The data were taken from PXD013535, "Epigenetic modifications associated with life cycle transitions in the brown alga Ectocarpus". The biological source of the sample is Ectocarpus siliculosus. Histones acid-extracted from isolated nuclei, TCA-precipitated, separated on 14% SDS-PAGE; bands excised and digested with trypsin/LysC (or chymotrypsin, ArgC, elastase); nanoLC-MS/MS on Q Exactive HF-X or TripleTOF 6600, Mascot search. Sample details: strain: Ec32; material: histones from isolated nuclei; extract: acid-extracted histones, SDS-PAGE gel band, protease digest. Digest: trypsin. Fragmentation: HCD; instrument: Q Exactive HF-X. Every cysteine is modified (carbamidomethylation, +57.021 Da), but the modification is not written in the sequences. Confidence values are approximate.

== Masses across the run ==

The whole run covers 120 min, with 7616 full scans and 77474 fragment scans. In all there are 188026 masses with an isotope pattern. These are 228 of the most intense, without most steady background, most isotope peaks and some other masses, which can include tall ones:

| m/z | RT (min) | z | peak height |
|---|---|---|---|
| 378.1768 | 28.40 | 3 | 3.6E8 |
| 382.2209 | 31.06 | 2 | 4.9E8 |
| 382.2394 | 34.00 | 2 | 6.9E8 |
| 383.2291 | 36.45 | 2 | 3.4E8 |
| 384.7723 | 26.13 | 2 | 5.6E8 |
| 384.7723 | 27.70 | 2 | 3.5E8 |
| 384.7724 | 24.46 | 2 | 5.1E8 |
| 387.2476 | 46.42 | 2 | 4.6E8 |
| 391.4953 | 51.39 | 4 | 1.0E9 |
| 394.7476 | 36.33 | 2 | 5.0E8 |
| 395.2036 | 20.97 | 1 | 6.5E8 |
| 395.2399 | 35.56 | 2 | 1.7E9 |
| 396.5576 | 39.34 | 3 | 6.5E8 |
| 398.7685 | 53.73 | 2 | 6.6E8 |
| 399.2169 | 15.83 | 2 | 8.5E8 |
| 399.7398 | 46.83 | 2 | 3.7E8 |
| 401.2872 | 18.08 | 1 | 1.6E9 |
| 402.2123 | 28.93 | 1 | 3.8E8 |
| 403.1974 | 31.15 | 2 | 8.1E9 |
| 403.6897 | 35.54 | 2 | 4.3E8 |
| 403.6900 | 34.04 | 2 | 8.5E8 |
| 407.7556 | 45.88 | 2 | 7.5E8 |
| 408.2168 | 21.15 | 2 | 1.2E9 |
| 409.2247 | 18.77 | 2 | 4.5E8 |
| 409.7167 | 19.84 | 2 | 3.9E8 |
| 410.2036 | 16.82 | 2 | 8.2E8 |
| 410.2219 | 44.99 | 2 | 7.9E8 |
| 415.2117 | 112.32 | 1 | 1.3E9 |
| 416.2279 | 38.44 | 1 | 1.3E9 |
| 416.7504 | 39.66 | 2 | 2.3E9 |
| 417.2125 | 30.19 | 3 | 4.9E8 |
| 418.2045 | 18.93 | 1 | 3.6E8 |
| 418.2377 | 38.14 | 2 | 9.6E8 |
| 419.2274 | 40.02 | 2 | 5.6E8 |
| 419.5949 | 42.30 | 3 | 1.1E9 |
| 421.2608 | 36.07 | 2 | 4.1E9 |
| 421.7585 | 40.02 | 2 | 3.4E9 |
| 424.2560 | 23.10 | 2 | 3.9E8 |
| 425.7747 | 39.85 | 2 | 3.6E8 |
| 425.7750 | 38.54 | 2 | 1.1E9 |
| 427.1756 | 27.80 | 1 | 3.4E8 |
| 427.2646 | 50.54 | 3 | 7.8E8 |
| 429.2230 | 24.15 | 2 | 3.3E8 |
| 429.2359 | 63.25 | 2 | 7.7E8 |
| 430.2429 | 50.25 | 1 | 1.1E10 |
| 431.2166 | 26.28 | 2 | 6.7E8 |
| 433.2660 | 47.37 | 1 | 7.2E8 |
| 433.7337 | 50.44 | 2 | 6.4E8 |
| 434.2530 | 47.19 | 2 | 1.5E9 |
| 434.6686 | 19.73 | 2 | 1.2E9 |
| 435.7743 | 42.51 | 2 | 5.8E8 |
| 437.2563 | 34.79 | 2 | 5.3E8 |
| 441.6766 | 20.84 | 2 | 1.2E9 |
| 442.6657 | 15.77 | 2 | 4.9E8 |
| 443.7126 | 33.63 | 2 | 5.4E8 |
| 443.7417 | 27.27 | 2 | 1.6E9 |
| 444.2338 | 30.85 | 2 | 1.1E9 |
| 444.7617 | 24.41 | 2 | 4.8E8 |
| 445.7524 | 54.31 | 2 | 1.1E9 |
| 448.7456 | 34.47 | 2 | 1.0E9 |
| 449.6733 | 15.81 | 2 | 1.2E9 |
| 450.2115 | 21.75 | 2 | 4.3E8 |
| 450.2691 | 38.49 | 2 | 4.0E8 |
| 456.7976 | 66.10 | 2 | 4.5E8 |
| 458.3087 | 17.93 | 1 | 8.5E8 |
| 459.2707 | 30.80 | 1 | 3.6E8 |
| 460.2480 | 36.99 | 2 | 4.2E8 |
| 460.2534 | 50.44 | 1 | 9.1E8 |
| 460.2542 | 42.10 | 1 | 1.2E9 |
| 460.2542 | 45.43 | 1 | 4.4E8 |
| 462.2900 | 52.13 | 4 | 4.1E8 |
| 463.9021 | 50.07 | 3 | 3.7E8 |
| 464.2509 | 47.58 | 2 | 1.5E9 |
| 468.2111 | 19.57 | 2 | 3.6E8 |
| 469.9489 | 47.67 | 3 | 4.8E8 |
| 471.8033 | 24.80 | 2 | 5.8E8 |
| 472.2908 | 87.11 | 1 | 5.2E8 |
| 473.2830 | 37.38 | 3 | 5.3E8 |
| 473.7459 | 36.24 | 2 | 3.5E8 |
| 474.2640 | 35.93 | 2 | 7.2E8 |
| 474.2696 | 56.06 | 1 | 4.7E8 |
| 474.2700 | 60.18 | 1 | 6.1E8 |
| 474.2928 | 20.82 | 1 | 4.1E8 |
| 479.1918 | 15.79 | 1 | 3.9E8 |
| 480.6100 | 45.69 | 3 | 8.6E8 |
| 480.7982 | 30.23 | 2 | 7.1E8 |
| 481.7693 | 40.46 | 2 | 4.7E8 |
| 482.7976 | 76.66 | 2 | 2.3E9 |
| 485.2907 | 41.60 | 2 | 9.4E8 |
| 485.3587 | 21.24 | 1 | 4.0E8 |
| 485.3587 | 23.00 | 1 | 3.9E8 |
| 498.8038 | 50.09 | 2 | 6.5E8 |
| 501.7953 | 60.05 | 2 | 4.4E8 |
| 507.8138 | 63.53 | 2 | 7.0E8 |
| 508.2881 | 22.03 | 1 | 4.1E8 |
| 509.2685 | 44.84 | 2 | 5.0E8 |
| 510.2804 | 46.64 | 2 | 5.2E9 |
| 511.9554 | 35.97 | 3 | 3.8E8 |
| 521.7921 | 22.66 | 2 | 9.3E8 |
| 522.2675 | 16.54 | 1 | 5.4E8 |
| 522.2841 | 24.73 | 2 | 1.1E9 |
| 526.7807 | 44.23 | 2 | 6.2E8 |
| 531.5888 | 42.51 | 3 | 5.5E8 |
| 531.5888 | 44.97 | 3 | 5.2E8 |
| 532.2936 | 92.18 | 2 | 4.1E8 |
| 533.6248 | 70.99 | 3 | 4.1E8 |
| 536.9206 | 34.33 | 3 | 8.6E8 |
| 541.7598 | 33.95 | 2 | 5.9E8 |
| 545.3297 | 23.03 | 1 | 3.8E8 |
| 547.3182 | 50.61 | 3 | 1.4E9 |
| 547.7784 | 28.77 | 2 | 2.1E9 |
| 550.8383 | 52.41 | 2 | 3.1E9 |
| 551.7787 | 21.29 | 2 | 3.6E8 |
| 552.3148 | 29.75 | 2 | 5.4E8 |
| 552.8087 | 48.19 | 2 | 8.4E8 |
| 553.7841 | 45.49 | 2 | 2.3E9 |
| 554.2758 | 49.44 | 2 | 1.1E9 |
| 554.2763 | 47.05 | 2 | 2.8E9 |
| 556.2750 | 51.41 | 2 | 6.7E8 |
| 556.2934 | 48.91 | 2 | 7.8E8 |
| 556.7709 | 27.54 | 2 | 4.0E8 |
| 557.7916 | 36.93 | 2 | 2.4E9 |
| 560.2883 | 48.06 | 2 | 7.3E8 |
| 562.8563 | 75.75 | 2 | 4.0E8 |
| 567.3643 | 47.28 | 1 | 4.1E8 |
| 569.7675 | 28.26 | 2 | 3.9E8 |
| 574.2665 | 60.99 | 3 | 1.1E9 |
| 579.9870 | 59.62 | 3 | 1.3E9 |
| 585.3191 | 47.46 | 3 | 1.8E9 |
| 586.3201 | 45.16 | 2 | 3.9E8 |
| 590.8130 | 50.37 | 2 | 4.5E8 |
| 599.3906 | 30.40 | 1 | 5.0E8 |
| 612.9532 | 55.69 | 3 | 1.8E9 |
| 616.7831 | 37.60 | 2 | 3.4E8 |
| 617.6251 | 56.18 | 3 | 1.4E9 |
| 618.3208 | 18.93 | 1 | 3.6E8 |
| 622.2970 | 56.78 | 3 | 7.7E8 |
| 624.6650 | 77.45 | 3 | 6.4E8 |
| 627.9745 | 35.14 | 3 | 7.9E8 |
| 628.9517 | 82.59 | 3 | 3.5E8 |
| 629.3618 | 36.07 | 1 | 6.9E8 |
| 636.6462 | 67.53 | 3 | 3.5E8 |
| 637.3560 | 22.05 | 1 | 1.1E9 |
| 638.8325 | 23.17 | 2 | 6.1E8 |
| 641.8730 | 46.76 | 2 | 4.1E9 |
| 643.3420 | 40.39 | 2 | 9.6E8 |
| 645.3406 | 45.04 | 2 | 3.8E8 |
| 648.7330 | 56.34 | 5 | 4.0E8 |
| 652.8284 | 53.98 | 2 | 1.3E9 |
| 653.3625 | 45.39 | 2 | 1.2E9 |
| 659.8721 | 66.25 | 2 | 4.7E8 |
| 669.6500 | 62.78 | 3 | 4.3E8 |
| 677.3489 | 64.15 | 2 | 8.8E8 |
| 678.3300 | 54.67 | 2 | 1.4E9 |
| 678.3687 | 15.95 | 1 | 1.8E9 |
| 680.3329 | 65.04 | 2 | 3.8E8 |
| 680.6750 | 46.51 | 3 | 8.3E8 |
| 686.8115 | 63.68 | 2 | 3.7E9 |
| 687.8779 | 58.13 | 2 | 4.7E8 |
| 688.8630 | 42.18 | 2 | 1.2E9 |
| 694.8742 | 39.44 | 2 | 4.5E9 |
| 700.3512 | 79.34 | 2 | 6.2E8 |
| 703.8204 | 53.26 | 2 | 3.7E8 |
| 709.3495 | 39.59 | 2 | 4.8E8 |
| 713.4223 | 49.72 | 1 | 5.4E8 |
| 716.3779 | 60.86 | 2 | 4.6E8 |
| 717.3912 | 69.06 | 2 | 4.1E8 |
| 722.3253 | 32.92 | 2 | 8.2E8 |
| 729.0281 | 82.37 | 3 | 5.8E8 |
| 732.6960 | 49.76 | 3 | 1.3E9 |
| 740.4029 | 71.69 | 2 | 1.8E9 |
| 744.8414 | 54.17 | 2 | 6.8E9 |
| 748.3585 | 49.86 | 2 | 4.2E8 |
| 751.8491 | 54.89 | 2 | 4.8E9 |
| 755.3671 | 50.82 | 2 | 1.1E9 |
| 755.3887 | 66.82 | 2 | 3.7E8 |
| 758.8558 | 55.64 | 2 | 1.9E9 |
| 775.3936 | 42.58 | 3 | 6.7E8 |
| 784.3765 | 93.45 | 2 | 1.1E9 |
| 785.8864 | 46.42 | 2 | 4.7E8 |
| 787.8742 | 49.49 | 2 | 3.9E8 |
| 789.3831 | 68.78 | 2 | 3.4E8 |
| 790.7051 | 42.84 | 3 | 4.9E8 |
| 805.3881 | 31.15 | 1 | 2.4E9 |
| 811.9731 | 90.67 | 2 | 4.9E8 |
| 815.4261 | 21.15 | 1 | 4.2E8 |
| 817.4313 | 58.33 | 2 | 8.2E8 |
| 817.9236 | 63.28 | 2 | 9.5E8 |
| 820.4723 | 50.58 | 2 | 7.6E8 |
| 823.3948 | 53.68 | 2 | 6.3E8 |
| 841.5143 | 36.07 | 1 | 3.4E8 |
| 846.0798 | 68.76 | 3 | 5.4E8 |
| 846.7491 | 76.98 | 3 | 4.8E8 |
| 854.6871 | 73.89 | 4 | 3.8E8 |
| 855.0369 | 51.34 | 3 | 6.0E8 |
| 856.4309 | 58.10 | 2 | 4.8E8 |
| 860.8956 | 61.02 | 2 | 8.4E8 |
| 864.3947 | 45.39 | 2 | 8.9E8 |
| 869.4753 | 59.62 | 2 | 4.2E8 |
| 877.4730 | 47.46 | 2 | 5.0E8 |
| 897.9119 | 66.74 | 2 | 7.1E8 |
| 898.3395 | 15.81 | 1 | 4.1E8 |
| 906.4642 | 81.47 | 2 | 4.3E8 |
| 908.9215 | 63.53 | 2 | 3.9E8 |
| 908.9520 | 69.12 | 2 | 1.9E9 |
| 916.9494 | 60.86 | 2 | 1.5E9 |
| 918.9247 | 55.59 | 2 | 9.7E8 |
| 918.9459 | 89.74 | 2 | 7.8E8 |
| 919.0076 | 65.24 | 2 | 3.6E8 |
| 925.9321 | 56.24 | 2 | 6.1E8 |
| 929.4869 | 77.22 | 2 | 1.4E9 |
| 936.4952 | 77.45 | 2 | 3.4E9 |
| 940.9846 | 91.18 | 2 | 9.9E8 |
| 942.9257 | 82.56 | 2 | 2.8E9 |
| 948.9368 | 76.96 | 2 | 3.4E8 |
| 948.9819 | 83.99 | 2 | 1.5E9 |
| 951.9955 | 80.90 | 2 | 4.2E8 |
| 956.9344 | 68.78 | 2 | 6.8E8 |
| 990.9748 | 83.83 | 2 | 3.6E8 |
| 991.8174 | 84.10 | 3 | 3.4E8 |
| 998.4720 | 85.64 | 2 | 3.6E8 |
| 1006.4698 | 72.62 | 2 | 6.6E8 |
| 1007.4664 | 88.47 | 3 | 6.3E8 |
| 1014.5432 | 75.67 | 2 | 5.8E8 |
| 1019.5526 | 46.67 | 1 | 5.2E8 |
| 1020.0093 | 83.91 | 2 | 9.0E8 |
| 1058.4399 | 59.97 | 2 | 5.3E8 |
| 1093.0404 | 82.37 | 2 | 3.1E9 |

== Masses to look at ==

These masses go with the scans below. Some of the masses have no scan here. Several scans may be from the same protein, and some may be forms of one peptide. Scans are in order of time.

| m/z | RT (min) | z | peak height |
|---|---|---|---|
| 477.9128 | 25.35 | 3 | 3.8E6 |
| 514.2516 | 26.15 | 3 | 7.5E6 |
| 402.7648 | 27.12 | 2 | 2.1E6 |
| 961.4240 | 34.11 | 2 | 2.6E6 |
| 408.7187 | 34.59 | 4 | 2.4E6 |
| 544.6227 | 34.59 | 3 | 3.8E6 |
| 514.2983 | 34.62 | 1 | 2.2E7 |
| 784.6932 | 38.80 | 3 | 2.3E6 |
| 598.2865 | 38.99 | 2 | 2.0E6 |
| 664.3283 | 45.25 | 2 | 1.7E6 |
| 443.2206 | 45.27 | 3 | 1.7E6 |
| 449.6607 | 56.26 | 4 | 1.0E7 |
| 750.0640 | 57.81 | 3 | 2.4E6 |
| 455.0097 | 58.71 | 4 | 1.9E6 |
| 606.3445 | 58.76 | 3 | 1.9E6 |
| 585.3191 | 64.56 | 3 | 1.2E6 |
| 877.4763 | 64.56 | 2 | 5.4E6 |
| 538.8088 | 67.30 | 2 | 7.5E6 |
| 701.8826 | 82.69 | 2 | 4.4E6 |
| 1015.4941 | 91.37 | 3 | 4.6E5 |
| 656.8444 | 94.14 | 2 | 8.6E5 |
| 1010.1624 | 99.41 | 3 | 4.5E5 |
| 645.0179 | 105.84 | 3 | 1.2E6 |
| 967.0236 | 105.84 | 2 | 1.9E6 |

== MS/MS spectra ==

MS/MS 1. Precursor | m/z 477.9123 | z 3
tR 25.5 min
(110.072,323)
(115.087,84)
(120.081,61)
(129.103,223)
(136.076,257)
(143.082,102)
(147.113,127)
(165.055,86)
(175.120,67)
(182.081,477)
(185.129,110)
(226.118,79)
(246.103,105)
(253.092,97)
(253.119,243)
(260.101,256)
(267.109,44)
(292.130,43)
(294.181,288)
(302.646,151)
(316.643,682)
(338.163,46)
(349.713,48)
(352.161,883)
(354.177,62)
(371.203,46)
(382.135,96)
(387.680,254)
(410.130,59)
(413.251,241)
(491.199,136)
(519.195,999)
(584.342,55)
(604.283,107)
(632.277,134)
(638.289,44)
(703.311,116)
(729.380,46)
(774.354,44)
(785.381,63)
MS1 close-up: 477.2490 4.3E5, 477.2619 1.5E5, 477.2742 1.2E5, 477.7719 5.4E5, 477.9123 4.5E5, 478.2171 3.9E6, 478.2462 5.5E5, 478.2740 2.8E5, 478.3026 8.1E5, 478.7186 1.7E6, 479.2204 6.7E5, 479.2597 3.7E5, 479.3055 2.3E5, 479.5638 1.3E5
Leading candidate: PADLLHPTSSHEK
Confidence: 60%
Protein: 40S ribosomal protein S27 (Esi_0027_0086, D7FUE0), if the peptide is right
Peak annotations: Imm-H 110.072, y_1-H2O 129.103, y_1 147.113, y_7 785.381

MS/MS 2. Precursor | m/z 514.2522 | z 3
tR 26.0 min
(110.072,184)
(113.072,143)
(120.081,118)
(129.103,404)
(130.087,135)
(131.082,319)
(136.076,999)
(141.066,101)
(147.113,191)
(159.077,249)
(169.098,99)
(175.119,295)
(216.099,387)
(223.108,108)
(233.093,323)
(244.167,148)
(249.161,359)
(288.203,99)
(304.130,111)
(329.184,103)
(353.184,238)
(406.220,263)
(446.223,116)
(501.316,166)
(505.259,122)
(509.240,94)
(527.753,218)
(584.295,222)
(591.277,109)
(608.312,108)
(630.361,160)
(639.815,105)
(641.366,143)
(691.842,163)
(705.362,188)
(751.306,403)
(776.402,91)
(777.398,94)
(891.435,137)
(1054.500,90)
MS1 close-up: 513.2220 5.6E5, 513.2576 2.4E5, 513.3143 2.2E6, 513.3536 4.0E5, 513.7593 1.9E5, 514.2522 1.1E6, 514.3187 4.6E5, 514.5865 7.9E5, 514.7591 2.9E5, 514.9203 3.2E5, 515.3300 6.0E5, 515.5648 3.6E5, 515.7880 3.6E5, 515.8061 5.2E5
Leading candidate: GTSQLYNM(ox)ETRPK
Confidence: 99%
Protein: Corrinoid adenosyltransferase MMAB (Esi_0186_0010, D8LH13)
Peak annotations: y_1-H2O 129.103, y_1-NH3 130.087, a_2 131.082, Imm-Y 136.076, b_2-H2O 141.066, y_1 147.113, b_2 159.077, internal-SQ 216.099, y_2 244.167, internal-SQL 329.184, y_7 2+ 446.223, y_4 501.316, y_8 2+ 527.753, y_9 2+ 584.295, y_5 630.361, y_10-NH3 2+ 639.815, y_11 2+ 691.842, y_6 777.398, y_7 891.435, y_8 1054.500
Apparently also in the isolation window: YSAPVASGM(ox)K (2+, m/z 513.75): y_5 509.240, y_6 608.312, y_7 705.362, y_8 776.402

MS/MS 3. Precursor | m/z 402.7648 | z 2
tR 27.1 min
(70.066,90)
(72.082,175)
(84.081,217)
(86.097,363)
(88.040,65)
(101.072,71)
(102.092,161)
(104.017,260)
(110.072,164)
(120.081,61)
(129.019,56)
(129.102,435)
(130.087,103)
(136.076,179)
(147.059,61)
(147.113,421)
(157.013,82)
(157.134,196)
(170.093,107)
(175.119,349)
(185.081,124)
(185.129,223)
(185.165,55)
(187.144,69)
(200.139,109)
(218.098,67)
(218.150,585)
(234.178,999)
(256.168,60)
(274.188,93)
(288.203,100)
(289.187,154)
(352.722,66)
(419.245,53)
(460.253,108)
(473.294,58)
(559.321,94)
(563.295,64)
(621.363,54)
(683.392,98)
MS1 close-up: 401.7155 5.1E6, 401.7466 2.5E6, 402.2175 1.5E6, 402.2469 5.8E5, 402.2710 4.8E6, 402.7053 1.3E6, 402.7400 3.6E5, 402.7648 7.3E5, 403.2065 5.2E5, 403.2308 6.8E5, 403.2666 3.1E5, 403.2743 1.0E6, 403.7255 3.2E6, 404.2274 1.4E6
Leading candidate: no reliable match

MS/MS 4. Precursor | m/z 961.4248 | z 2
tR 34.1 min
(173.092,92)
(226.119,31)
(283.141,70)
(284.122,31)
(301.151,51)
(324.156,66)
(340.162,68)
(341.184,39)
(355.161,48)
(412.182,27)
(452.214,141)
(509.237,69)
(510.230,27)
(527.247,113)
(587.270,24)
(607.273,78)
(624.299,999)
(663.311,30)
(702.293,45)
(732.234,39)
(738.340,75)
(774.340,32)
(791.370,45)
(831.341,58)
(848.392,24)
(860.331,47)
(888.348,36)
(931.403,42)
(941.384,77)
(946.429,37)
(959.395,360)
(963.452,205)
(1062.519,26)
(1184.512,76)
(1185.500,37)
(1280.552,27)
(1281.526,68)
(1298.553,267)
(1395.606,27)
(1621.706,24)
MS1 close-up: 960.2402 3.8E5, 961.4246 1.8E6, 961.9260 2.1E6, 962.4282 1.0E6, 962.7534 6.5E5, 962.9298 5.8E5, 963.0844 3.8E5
Leading candidate: VKDDEDEGAPQNPPEQGP
Confidence: 99%
Protein: Corrinoid adenosyltransferase MMAB (Esi_0186_0010, D8LH13)
Peak annotations: y_2 173.092, internal-PQ 226.119, y_3-H2O 283.141, y_3-NH3 284.122, y_3 301.151, internal-PPE 324.156, internal-PQN 340.162, internal-PEQ 355.161, y_4-H2O 412.182, internal-PPEQ 452.214, y_5-H2O 509.237, y_5 527.247, b_5 587.270, y_6-NH3 607.273, y_6 624.299, internal-PQNPPE 663.311, b_6 702.293, y_7 738.340, b_7 831.341, y_8-H2O 848.392, b_8 888.348, a_9 931.403, b_9-H2O 941.384, y_9-NH3 946.429, b_9 959.395, y_9 963.452, b_11 1184.512, b_12-H2O 1280.552, b_12-NH3 1281.526, b_12 1298.553, b_13 1395.606, b_15 1621.706

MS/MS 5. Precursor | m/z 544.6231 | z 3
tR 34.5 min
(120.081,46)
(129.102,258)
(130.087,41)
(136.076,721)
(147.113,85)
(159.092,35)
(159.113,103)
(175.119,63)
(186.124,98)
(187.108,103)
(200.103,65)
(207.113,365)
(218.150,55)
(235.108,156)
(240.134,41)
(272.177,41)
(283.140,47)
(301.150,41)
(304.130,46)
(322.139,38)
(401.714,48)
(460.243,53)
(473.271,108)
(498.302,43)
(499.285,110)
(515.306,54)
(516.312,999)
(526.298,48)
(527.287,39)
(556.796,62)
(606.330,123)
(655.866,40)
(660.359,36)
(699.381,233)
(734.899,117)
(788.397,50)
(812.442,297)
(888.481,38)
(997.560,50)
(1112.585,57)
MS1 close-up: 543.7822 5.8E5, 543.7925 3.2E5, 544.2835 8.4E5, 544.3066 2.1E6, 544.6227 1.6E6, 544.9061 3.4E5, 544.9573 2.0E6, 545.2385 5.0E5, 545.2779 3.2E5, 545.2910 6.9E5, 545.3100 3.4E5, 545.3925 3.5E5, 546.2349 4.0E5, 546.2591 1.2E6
Leading candidate: YASVVDGKPERPWK
Confidence: 99%
Protein: Corrinoid adenosyltransferase MMAB (Esi_0186_0010, D8LH13)
Peak annotations: y_1-H2O 129.102, y_1-NH3 130.087, Imm-Y 136.076, y_1 147.113, Imm-W 159.092, internal-SV-CO 159.113, internal-GK 186.124, internal-SV 187.108, a_2 207.113, b_2 235.108, internal-DGK 301.150, b_3-H2O 304.130, b_3 322.139, y_8 2+ 499.285, y_9 2+ 556.796, y_10 2+ 606.330, y_11 2+ 655.866, y_12 2+ 699.381, y_13 2+ 734.899, y_6 812.442, y_8 997.560, y_9 1112.585

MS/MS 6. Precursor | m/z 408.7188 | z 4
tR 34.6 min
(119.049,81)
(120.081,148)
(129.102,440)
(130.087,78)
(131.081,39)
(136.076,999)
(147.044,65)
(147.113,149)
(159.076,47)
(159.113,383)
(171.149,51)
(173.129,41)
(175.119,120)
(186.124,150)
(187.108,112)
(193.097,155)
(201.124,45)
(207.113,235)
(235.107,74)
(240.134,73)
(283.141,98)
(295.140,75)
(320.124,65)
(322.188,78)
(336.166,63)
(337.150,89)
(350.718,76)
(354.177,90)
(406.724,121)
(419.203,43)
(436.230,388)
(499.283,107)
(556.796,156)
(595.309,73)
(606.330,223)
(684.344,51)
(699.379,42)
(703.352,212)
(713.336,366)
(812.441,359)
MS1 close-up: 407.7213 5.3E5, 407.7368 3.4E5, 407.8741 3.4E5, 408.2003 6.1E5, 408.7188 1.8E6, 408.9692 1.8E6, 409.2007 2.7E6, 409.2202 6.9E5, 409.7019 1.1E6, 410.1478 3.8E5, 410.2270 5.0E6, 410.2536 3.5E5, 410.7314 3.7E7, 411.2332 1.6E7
Same neutral mass as scan 5, in a different charge state and at about the same time. Shared peaks include that scan's b_2, y_1, y_6, y_8 2+, y_9 2+, y_10 2+ and y_12 2+.
Leading candidate: YASVVDGKPERPWK
Confidence: 90%
Protein: Corrinoid adenosyltransferase MMAB (Esi_0186_0010, D8LH13)
Peak annotations: y_1-H2O 129.102, y_1-NH3 130.087, internal-AS-CO 131.081, Imm-Y 136.076, y_1 147.113, internal-AS 159.076, internal-SV-CO 159.113, internal-GK 186.124, internal-SV 187.108, a_2 207.113, b_2 235.107, y_6 2+ 406.724, y_8 2+ 499.283, y_9 2+ 556.796, y_10 2+ 606.330, y_12 2+ 699.379, y_6 812.441

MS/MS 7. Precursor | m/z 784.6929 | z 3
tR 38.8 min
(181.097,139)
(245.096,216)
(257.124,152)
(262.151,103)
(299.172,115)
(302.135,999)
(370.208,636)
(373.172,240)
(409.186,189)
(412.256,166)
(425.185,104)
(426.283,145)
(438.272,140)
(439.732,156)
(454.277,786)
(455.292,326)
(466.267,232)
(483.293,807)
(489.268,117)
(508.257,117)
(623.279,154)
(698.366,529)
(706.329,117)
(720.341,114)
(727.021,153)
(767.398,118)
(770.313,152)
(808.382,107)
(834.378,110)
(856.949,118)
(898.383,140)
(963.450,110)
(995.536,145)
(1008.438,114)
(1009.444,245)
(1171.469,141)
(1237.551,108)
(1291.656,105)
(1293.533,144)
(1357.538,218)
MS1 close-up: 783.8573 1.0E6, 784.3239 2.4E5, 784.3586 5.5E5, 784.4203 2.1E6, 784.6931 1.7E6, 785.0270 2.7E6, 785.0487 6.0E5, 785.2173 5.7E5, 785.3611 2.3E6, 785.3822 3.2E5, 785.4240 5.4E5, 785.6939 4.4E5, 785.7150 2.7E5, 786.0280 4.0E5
Leading candidate: RTPVPM(ox)PTVGEGSEQMDVM(diox)SR
Confidence: 35%
Protein: ATP-dependent Clp protease proteolytic subunit (clpP, D7G5V8), if the peptide is right
Peak annotations: y_2 262.151, y_3 425.185, a_4 426.283, b_8-H2O 2+ 439.732, b_4 454.277, b_9-H2O 2+ 489.268, b_6 698.366, y_6 770.313, y_7 898.383, b_9 995.536, y_10 1171.469, y_12 1357.538

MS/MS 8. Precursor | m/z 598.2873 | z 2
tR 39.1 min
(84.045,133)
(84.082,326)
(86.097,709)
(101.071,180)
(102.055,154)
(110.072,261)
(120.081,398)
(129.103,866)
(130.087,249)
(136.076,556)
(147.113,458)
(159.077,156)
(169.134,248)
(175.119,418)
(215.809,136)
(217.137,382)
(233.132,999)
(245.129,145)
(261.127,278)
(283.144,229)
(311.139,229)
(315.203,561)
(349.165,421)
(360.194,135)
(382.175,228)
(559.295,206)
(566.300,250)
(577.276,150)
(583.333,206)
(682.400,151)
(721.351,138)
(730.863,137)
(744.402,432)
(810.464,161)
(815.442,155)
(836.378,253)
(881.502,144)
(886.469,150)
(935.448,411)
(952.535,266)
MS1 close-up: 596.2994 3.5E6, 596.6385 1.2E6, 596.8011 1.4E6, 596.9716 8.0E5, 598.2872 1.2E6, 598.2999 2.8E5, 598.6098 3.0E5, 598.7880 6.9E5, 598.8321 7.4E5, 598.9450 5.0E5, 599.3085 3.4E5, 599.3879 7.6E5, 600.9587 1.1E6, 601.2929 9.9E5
Leading candidate: M(ox)IVDYQDPAK
Confidence: 99%
Protein: Soluble NSF Attachment Protein (SNAP) Receptor (SNARE) (SNR10, D7G927)
Peak annotations: Imm-Q-NH3 84.045, Imm-K-NH3 84.082, Imm-L/I 86.097, Imm-Q 101.071, y_1-H2O 129.103, y_1-NH3 130.087, Imm-Y 136.076, y_1 147.113, a_2 233.132, b_2 261.127, y_3 315.203, b_3 360.194, y_6 721.351, y_7 836.378, y_8 935.448

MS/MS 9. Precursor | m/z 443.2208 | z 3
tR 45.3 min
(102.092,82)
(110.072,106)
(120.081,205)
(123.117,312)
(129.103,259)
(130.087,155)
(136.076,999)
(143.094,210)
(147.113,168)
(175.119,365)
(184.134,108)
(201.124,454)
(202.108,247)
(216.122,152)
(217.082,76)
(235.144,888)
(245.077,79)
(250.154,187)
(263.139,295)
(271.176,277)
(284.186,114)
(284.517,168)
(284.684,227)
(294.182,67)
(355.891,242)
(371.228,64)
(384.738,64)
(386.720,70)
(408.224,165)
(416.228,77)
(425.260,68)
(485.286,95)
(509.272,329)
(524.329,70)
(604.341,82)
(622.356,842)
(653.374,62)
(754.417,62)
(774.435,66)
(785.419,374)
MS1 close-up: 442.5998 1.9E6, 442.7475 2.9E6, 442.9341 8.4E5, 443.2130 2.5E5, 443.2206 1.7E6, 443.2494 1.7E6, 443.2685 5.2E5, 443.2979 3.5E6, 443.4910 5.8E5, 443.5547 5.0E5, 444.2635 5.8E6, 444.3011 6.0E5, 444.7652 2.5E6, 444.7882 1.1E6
Leading candidate: DLDETTEVLHR
Confidence: 90%
Protein: Soluble NSF Attachment Protein (SNAP) Receptor (SNARE) (SNR10, D7G927)
Peak annotations: Imm-H 110.072, y_1 175.119, a_2 201.124, y_3 425.260, y_4 524.329, y_5 653.374, y_6 754.417
Apparently also in the isolation window: VYLTGGFK (2+, m/z 442.75): y_1 147.113, b_2 263.139, y_2 294.182, y_4 408.224, y_5 509.272, y_6 622.356, y_7 785.419

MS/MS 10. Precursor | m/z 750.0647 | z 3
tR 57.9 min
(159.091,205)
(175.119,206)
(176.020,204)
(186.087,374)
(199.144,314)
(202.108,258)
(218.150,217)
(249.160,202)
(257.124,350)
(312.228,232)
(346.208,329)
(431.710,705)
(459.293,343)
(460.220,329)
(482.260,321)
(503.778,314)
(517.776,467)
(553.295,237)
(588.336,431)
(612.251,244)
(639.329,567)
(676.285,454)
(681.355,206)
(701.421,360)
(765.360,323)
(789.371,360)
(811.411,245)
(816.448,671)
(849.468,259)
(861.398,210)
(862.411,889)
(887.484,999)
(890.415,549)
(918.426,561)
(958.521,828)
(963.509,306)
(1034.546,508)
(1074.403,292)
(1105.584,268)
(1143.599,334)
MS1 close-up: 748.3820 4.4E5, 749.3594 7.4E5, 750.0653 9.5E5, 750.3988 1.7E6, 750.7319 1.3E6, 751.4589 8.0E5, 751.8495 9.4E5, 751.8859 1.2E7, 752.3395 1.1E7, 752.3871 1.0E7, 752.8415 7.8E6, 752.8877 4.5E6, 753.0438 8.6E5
Leading candidate: IM(ox)IHQPLGGAAGQAADIEIQAK
Confidence: 99%
Protein: ATP-dependent Clp protease proteolytic subunit (clpP, D7G5V8)
Peak annotations: internal-GQ 186.087, y_2 218.150, internal-AGQ 257.124, y_3 346.208, y_4 459.293, b_9 2+ 482.260, b_10 2+ 517.776, b_11 2+ 553.295, y_5 588.336, b_5 639.329, b_14 2+ 681.355, y_6 701.421, y_7 816.448, b_7 849.468, y_8 887.484, y_9 958.521, b_9 963.509, b_10 1034.546, b_11 1105.584, y_11 1143.599

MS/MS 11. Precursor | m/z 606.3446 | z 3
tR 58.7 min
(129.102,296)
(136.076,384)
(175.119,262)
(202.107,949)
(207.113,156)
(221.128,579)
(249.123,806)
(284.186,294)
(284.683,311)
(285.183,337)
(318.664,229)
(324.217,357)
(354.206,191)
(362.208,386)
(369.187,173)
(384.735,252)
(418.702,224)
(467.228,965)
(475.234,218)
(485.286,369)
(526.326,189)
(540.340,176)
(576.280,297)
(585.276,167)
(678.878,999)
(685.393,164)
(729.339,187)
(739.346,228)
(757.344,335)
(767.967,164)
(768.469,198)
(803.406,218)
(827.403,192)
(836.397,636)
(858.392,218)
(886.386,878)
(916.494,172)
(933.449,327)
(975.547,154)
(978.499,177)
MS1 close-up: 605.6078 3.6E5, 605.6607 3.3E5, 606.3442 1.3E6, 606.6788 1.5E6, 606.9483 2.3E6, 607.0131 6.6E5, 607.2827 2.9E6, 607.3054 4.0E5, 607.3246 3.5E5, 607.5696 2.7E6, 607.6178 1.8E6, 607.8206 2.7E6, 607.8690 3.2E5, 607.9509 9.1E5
Leading candidate: TFIVPGGGLAASHLHLAR
Confidence: 90%
Protein: Corrinoid adenosyltransferase MMAB (Esi_0186_0010, D8LH13)
Peak annotations: y_1 175.119, a_2 221.128, b_2 249.123, b_3 362.208, y_14 2+ 678.878, y_9 975.547

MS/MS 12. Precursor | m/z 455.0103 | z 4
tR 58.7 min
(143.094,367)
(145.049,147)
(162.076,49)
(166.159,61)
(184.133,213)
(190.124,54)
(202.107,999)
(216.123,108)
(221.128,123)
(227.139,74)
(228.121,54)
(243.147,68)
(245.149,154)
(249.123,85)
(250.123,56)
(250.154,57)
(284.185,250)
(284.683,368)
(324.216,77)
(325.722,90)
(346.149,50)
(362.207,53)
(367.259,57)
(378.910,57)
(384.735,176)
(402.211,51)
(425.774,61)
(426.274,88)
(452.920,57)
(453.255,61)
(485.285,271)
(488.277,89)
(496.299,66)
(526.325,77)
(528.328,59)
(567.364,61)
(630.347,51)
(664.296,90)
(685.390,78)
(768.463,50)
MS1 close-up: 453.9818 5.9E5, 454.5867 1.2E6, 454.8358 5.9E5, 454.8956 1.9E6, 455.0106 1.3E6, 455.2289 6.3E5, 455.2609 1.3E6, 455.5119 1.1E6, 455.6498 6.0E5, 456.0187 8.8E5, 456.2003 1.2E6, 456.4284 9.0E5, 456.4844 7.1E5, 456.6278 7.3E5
Leading candidate: TFIVPGGGLAASHLHLAR
Confidence: 90%
Protein: Corrinoid adenosyltransferase MMAB (Esi_0186_0010, D8LH13)
Peak annotations: a_2 221.128, b_2 249.123, b_3 362.207, y_14 3+ 452.920, y_14 3+ isotope 453.255, y_9 2+ 488.277, y_4 496.299, y_13 2+ 630.347

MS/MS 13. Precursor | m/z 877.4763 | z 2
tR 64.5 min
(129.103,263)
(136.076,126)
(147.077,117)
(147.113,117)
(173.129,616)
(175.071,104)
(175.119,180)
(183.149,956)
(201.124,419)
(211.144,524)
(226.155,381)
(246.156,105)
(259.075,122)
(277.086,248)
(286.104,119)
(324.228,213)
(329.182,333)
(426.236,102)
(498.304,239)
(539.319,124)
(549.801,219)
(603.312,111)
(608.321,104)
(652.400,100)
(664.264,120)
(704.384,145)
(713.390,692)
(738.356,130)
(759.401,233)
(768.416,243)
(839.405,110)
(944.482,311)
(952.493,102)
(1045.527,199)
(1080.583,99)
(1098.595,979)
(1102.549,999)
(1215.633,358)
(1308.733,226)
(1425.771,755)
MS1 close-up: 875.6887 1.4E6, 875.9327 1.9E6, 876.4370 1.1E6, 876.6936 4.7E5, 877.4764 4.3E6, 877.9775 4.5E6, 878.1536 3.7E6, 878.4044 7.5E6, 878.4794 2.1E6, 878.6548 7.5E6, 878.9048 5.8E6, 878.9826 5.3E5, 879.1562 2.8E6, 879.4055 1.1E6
Leading candidate: SLQPLLGTGQGVEEVAR
Confidence: 99%
Protein: Corrinoid adenosyltransferase MMAB (Esi_0186_0010, D8LH13)
Peak annotations: a_2 173.129, y_1 175.119, internal-PL-CO 183.149, b_2 201.124, internal-PL 211.144, y_2 246.156, internal-PLL 324.228, b_3 329.182, b_4 426.236, b_5 539.319, y_5 603.312, y_12 2+ 608.321, b_6 652.400, y_14-H2O 2+ 704.384, y_14 2+ 713.390, y_7 759.401, y_15-H2O 2+ 768.416, y_9 944.482, y_10 1045.527, y_11 1102.549, y_12 1215.633, y_14 1425.771

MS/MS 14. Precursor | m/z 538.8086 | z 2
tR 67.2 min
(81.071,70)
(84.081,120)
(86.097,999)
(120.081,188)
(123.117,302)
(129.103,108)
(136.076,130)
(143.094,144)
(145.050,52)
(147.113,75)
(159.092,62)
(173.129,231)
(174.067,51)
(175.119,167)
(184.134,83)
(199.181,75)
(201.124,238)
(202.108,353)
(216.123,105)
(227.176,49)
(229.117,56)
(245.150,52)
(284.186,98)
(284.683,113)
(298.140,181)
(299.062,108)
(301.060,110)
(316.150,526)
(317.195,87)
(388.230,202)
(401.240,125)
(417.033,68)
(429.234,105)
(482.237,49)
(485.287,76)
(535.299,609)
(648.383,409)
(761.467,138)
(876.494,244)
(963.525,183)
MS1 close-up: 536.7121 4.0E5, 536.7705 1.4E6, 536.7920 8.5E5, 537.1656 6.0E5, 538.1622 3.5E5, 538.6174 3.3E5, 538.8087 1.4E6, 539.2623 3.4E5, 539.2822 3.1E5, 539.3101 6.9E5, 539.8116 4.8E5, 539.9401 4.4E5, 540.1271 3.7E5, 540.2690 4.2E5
Leading candidate: LSDLLFAAAR
Confidence: 99%
Protein: Corrinoid adenosyltransferase MMAB (Esi_0186_0010, D8LH13)
Peak annotations: Imm-L/I 86.097, Imm-F 120.081, a_2 173.129, y_1 175.119, internal-LL-CO 199.181, b_2 201.124, internal-LL 227.176, internal-DL 229.117, b_3-H2O 298.140, b_3 316.150, y_3 317.195, y_4 388.230, a_4 401.240, b_4 429.234, y_5 535.299, y_6 648.383, y_7 761.467, y_8 876.494, y_9 963.525

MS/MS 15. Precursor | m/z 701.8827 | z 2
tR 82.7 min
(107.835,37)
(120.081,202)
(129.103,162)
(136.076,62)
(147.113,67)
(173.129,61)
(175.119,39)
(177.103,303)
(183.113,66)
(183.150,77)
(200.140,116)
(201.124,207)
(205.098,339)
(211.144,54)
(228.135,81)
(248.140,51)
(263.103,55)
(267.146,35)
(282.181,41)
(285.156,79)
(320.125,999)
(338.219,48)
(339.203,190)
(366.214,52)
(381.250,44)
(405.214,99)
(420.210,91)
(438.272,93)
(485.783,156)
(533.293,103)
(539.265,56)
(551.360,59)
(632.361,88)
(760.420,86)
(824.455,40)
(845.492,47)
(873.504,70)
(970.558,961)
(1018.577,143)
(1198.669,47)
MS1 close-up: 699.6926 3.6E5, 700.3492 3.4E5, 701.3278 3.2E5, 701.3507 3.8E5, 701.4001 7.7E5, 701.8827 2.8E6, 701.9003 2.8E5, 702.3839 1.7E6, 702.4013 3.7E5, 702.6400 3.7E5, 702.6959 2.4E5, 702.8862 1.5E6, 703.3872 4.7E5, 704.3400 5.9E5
Leading candidate: GFDIPLQVLSGEK
Confidence: 99%
Protein: Uncharacterized protein (Esi_0161_0017, D7FLT1)
Peak annotations: Imm-F 120.081, y_1-H2O 129.103, y_1 147.113, internal-LS-CO 173.129, a_2 177.103, internal-LS-H2O 183.113, internal-IP-CO 183.150, internal-QV-CO 200.140, internal-LS 201.124, b_2 205.098, internal-IP 211.144, internal-QV 228.135, internal-FD 263.103, b_3 320.125, internal-PLQ 339.203, y_4 420.210, internal-PLQV 438.272, y_9 2+ 485.783, y_5 533.293, internal-PLQVL 551.360, y_6 632.361, y_7 760.420, y_8 873.504, y_9 970.558, y_11 1198.669

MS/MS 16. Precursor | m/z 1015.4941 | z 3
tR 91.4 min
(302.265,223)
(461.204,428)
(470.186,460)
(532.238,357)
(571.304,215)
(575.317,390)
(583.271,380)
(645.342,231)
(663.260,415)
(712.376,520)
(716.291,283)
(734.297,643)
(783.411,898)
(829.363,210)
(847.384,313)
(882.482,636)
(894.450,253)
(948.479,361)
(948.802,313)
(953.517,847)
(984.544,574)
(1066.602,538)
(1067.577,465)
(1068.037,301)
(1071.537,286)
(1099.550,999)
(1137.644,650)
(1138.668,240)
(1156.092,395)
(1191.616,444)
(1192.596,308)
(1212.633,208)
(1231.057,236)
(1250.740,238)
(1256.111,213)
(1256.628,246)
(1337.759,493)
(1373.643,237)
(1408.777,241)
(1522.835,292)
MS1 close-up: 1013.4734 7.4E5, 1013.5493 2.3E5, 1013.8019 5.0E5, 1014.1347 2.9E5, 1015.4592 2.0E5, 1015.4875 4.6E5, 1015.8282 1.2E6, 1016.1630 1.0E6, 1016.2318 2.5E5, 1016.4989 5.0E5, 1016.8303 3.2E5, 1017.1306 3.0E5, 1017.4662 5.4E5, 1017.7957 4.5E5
Leading candidate: SDPSFEALGNM(ox)DELNASLALAVAHSELAR
Confidence: 99%
Protein: Corrinoid adenosyltransferase MMAB (Esi_0186_0010, D8LH13)
Peak annotations: internal-PSFE 461.204, internal-PSFEA 532.238, y_5 575.317, b_6 663.260, y_6 712.376, b_7-H2O 716.291, b_7 734.297, y_7 783.411, b_8 847.384, y_8 882.482, y_9 953.517, y_10 1066.602, y_21 2+ 1099.550, y_11 1137.644, y_22 2+ 1156.092, y_23 2+ 1191.616, y_13 1337.759, y_15 1522.835

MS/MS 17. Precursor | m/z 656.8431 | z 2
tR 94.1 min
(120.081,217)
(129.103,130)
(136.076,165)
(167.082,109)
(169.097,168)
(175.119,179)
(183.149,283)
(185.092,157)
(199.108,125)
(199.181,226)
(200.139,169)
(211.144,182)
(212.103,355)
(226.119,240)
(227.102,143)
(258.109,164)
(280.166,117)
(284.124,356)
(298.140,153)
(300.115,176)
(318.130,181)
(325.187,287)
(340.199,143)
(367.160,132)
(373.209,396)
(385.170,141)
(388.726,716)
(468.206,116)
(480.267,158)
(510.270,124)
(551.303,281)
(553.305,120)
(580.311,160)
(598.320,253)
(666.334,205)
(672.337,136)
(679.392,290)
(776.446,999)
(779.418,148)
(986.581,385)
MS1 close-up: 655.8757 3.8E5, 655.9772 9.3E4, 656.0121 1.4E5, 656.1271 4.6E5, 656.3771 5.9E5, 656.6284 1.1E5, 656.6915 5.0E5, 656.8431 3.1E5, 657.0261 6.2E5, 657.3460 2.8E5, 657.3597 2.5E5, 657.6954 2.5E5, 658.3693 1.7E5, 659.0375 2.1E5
Leading candidate: TSELPLPAMPSLG
Confidence: 90%
Protein: ATP-dependent Clp protease proteolytic subunit (clpP, D7G5V8)
Peak annotations: b_3-H2O 300.115, b_3 318.130, y_4 373.209, y_7 672.337
Apparently also in the isolation window: QVAEGLPADTPLPPFFLR (3+, m/z 656.69): y_1 175.119, b_6 598.320, y_5 679.392, y_6 776.446, y_8 986.581

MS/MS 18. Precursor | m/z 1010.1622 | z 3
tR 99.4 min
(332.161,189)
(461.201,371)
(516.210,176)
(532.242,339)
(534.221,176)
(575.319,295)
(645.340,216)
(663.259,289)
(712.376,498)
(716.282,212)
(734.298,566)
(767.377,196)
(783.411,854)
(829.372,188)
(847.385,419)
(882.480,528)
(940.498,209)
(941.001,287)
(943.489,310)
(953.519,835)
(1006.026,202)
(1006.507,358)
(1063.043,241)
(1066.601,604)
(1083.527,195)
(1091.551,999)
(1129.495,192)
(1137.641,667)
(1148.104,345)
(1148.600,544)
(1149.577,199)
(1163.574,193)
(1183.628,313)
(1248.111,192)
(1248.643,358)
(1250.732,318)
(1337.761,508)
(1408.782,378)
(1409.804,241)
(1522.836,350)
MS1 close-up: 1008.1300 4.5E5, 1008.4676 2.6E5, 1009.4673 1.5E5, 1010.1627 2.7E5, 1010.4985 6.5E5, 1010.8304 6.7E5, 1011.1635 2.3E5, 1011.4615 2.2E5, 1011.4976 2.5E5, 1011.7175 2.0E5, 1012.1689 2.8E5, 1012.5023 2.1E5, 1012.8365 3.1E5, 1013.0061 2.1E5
Relative to scan 16, the neutral mass is about 16.00 Da lighter. Shared peaks include that scan's y_6, y_7, y_8, y_9, y_10, y_11, y_13 and y_15. Moved by the same mass, divided by the ion's charge: scan 16's y_21 2+ to 1091.551, y_22 2+ to 1148.104, y_23 2+ to 1183.628.
Leading candidate: SDPSFEALGNMDELNASLALAVAHSELAR
Confidence: 99%
Protein: Corrinoid adenosyltransferase MMAB (Esi_0186_0010, D8LH13)
Peak annotations: internal-PSF 332.161, internal-PSFE 461.201, b_5-H2O 516.210, internal-PSFEA 532.242, b_5 534.221, y_5 575.319, b_6 663.259, y_6 712.376, b_7-H2O 716.282, b_7 734.298, y_7 783.411, b_8-H2O 829.372, b_8 847.385, y_8 882.480, y_18 2+ 940.498, y_18 2+ isotope 941.001, y_9 953.519, y_19 2+ 1006.026, y_20 2+ 1063.043, y_10 1066.601, y_21 2+ 1091.551, y_11 1137.641, y_22 2+ 1148.104, y_22 2+ isotope 1148.600, y_23 2+ 1183.628, y_12 1250.732, y_13 1337.761, y_14 1408.782, y_15 1522.836

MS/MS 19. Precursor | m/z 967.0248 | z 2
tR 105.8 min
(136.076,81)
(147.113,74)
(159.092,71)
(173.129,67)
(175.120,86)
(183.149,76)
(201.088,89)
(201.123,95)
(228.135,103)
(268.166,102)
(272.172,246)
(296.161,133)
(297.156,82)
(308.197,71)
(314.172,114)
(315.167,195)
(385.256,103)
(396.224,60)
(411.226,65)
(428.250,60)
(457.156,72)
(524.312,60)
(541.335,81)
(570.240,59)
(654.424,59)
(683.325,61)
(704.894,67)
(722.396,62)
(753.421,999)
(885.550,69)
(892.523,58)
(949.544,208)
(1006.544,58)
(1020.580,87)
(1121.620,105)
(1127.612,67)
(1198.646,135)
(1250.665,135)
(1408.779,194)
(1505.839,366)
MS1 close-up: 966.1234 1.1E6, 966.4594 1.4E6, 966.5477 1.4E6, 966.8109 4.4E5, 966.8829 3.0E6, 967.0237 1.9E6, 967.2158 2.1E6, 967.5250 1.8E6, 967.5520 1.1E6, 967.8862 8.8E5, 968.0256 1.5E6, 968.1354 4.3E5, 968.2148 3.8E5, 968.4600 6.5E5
Leading candidate: (ac)-ASLNPPIADDLSQLALPR
Confidence: 99%
Protein: Uncharacterized protein (Esi_0161_0017, D7FLT1)
Peak annotations: internal-SL-CO 173.129, y_1 175.120, b_2 201.088, internal-SL 201.123, y_2 272.172, b_3-H2O 296.161, internal-PPI 308.197, b_3 314.172, y_3 385.256, y_13 2+ 704.894, y_14 2+ 753.421, y_10 1127.612, y_11 1198.646, y_13 1408.779, y_14 1505.839
Apparently also in the isolation window: LNSLLLLDVTPLGQGLETAGGIM(ox)TTLIK (3+, m/z 966.55): y_1 147.113, b_2 228.135, b_3 315.167, b_4 428.250, b_5 541.335, b_6 654.424, y_8 892.523, y_9 949.544, y_10 1020.580, y_11 1121.620, y_12 1250.665

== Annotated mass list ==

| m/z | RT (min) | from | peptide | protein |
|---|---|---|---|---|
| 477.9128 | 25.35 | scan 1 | PADLLHPTSSHEK (uncertain) | 40S ribosomal protein S27 (D7FUE0), if the peptide is right |
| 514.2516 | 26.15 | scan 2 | GTSQLYNM(ox)ETRPK | Corrinoid adenosyltransferase MMAB (D8LH13) |
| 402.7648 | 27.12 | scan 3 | no label | - |
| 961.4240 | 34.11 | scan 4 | VKDDEDEGAPQNPPEQGP | Corrinoid adenosyltransferase MMAB (D8LH13) |
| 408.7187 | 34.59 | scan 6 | YASVVDGKPERPWK | Corrinoid adenosyltransferase MMAB (D8LH13) |
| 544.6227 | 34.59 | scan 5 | YASVVDGKPERPWK | Corrinoid adenosyltransferase MMAB (D8LH13) |
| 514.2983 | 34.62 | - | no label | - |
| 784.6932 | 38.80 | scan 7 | RTPVPM(ox)PTVGEGSEQMDVM(diox)SR (only a guess) | clpP, if the peptide is right |
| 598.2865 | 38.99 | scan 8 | M(ox)IVDYQDPAK | SNR10 |
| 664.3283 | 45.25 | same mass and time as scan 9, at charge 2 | DLDETTEVLHR | SNR10 |
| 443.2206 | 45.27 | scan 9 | DLDETTEVLHR | SNR10 |
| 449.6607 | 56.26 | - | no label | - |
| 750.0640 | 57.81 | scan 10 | IM(ox)IHQPLGGAAGQAADIEIQAK | clpP |
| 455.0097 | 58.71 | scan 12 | TFIVPGGGLAASHLHLAR | Corrinoid adenosyltransferase MMAB (D8LH13) |
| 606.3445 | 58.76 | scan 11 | TFIVPGGGLAASHLHLAR | Corrinoid adenosyltransferase MMAB (D8LH13) |
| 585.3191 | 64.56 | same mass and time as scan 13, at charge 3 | SLQPLLGTGQGVEEVAR | Corrinoid adenosyltransferase MMAB (D8LH13) |
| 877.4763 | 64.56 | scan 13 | SLQPLLGTGQGVEEVAR | Corrinoid adenosyltransferase MMAB (D8LH13) |
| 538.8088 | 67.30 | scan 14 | LSDLLFAAAR | Corrinoid adenosyltransferase MMAB (D8LH13) |
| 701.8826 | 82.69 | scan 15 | GFDIPLQVLSGEK | Uncharacterized protein (D7FLT1) |
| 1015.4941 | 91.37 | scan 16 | SDPSFEALGNM(ox)DELNASLALAVAHSELAR | Corrinoid adenosyltransferase MMAB (D8LH13) |
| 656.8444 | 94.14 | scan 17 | TSELPLPAMPSLG | clpP |
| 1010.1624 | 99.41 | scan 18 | SDPSFEALGNMDELNASLALAVAHSELAR | Corrinoid adenosyltransferase MMAB (D8LH13) |
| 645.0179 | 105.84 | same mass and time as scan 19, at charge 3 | (ac)-ASLNPPIADDLSQLALPR | Uncharacterized protein (D7FLT1) |
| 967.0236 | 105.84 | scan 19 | (ac)-ASLNPPIADDLSQLALPR | Uncharacterized protein (D7FLT1) |

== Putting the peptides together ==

- Scans 2, 4, 5, 6, 11, 12, 13, 14, 16 and 18: 7 peptides of Corrinoid adenosyltransferase MMAB (Esi_0186_0010, D8LH13). These scans cover residues 86-127, 189-206, 215-231, 236-259 and 266-283 of its 283 residues.
- Scans 8 and 9: 2 peptides of Soluble NSF Attachment Protein (SNAP) Receptor (SNARE) (SNR10, D7G927). These scans cover residues 126-135 and 145-155 of its 198 residues.
- Scans 10 and 17: 2 peptides of ATP-dependent Clp protease proteolytic subunit (clpP, D7G5V8). These scans cover residues 178-199 and 252-264 of its 264 residues. Scan 7 may belong here too.
- Scans 15 and 19: 2 peptides of Uncharacterized protein (Esi_0161_0017, D7FLT1). These scans cover residues 2-19 and 86-98 of its 226 residues.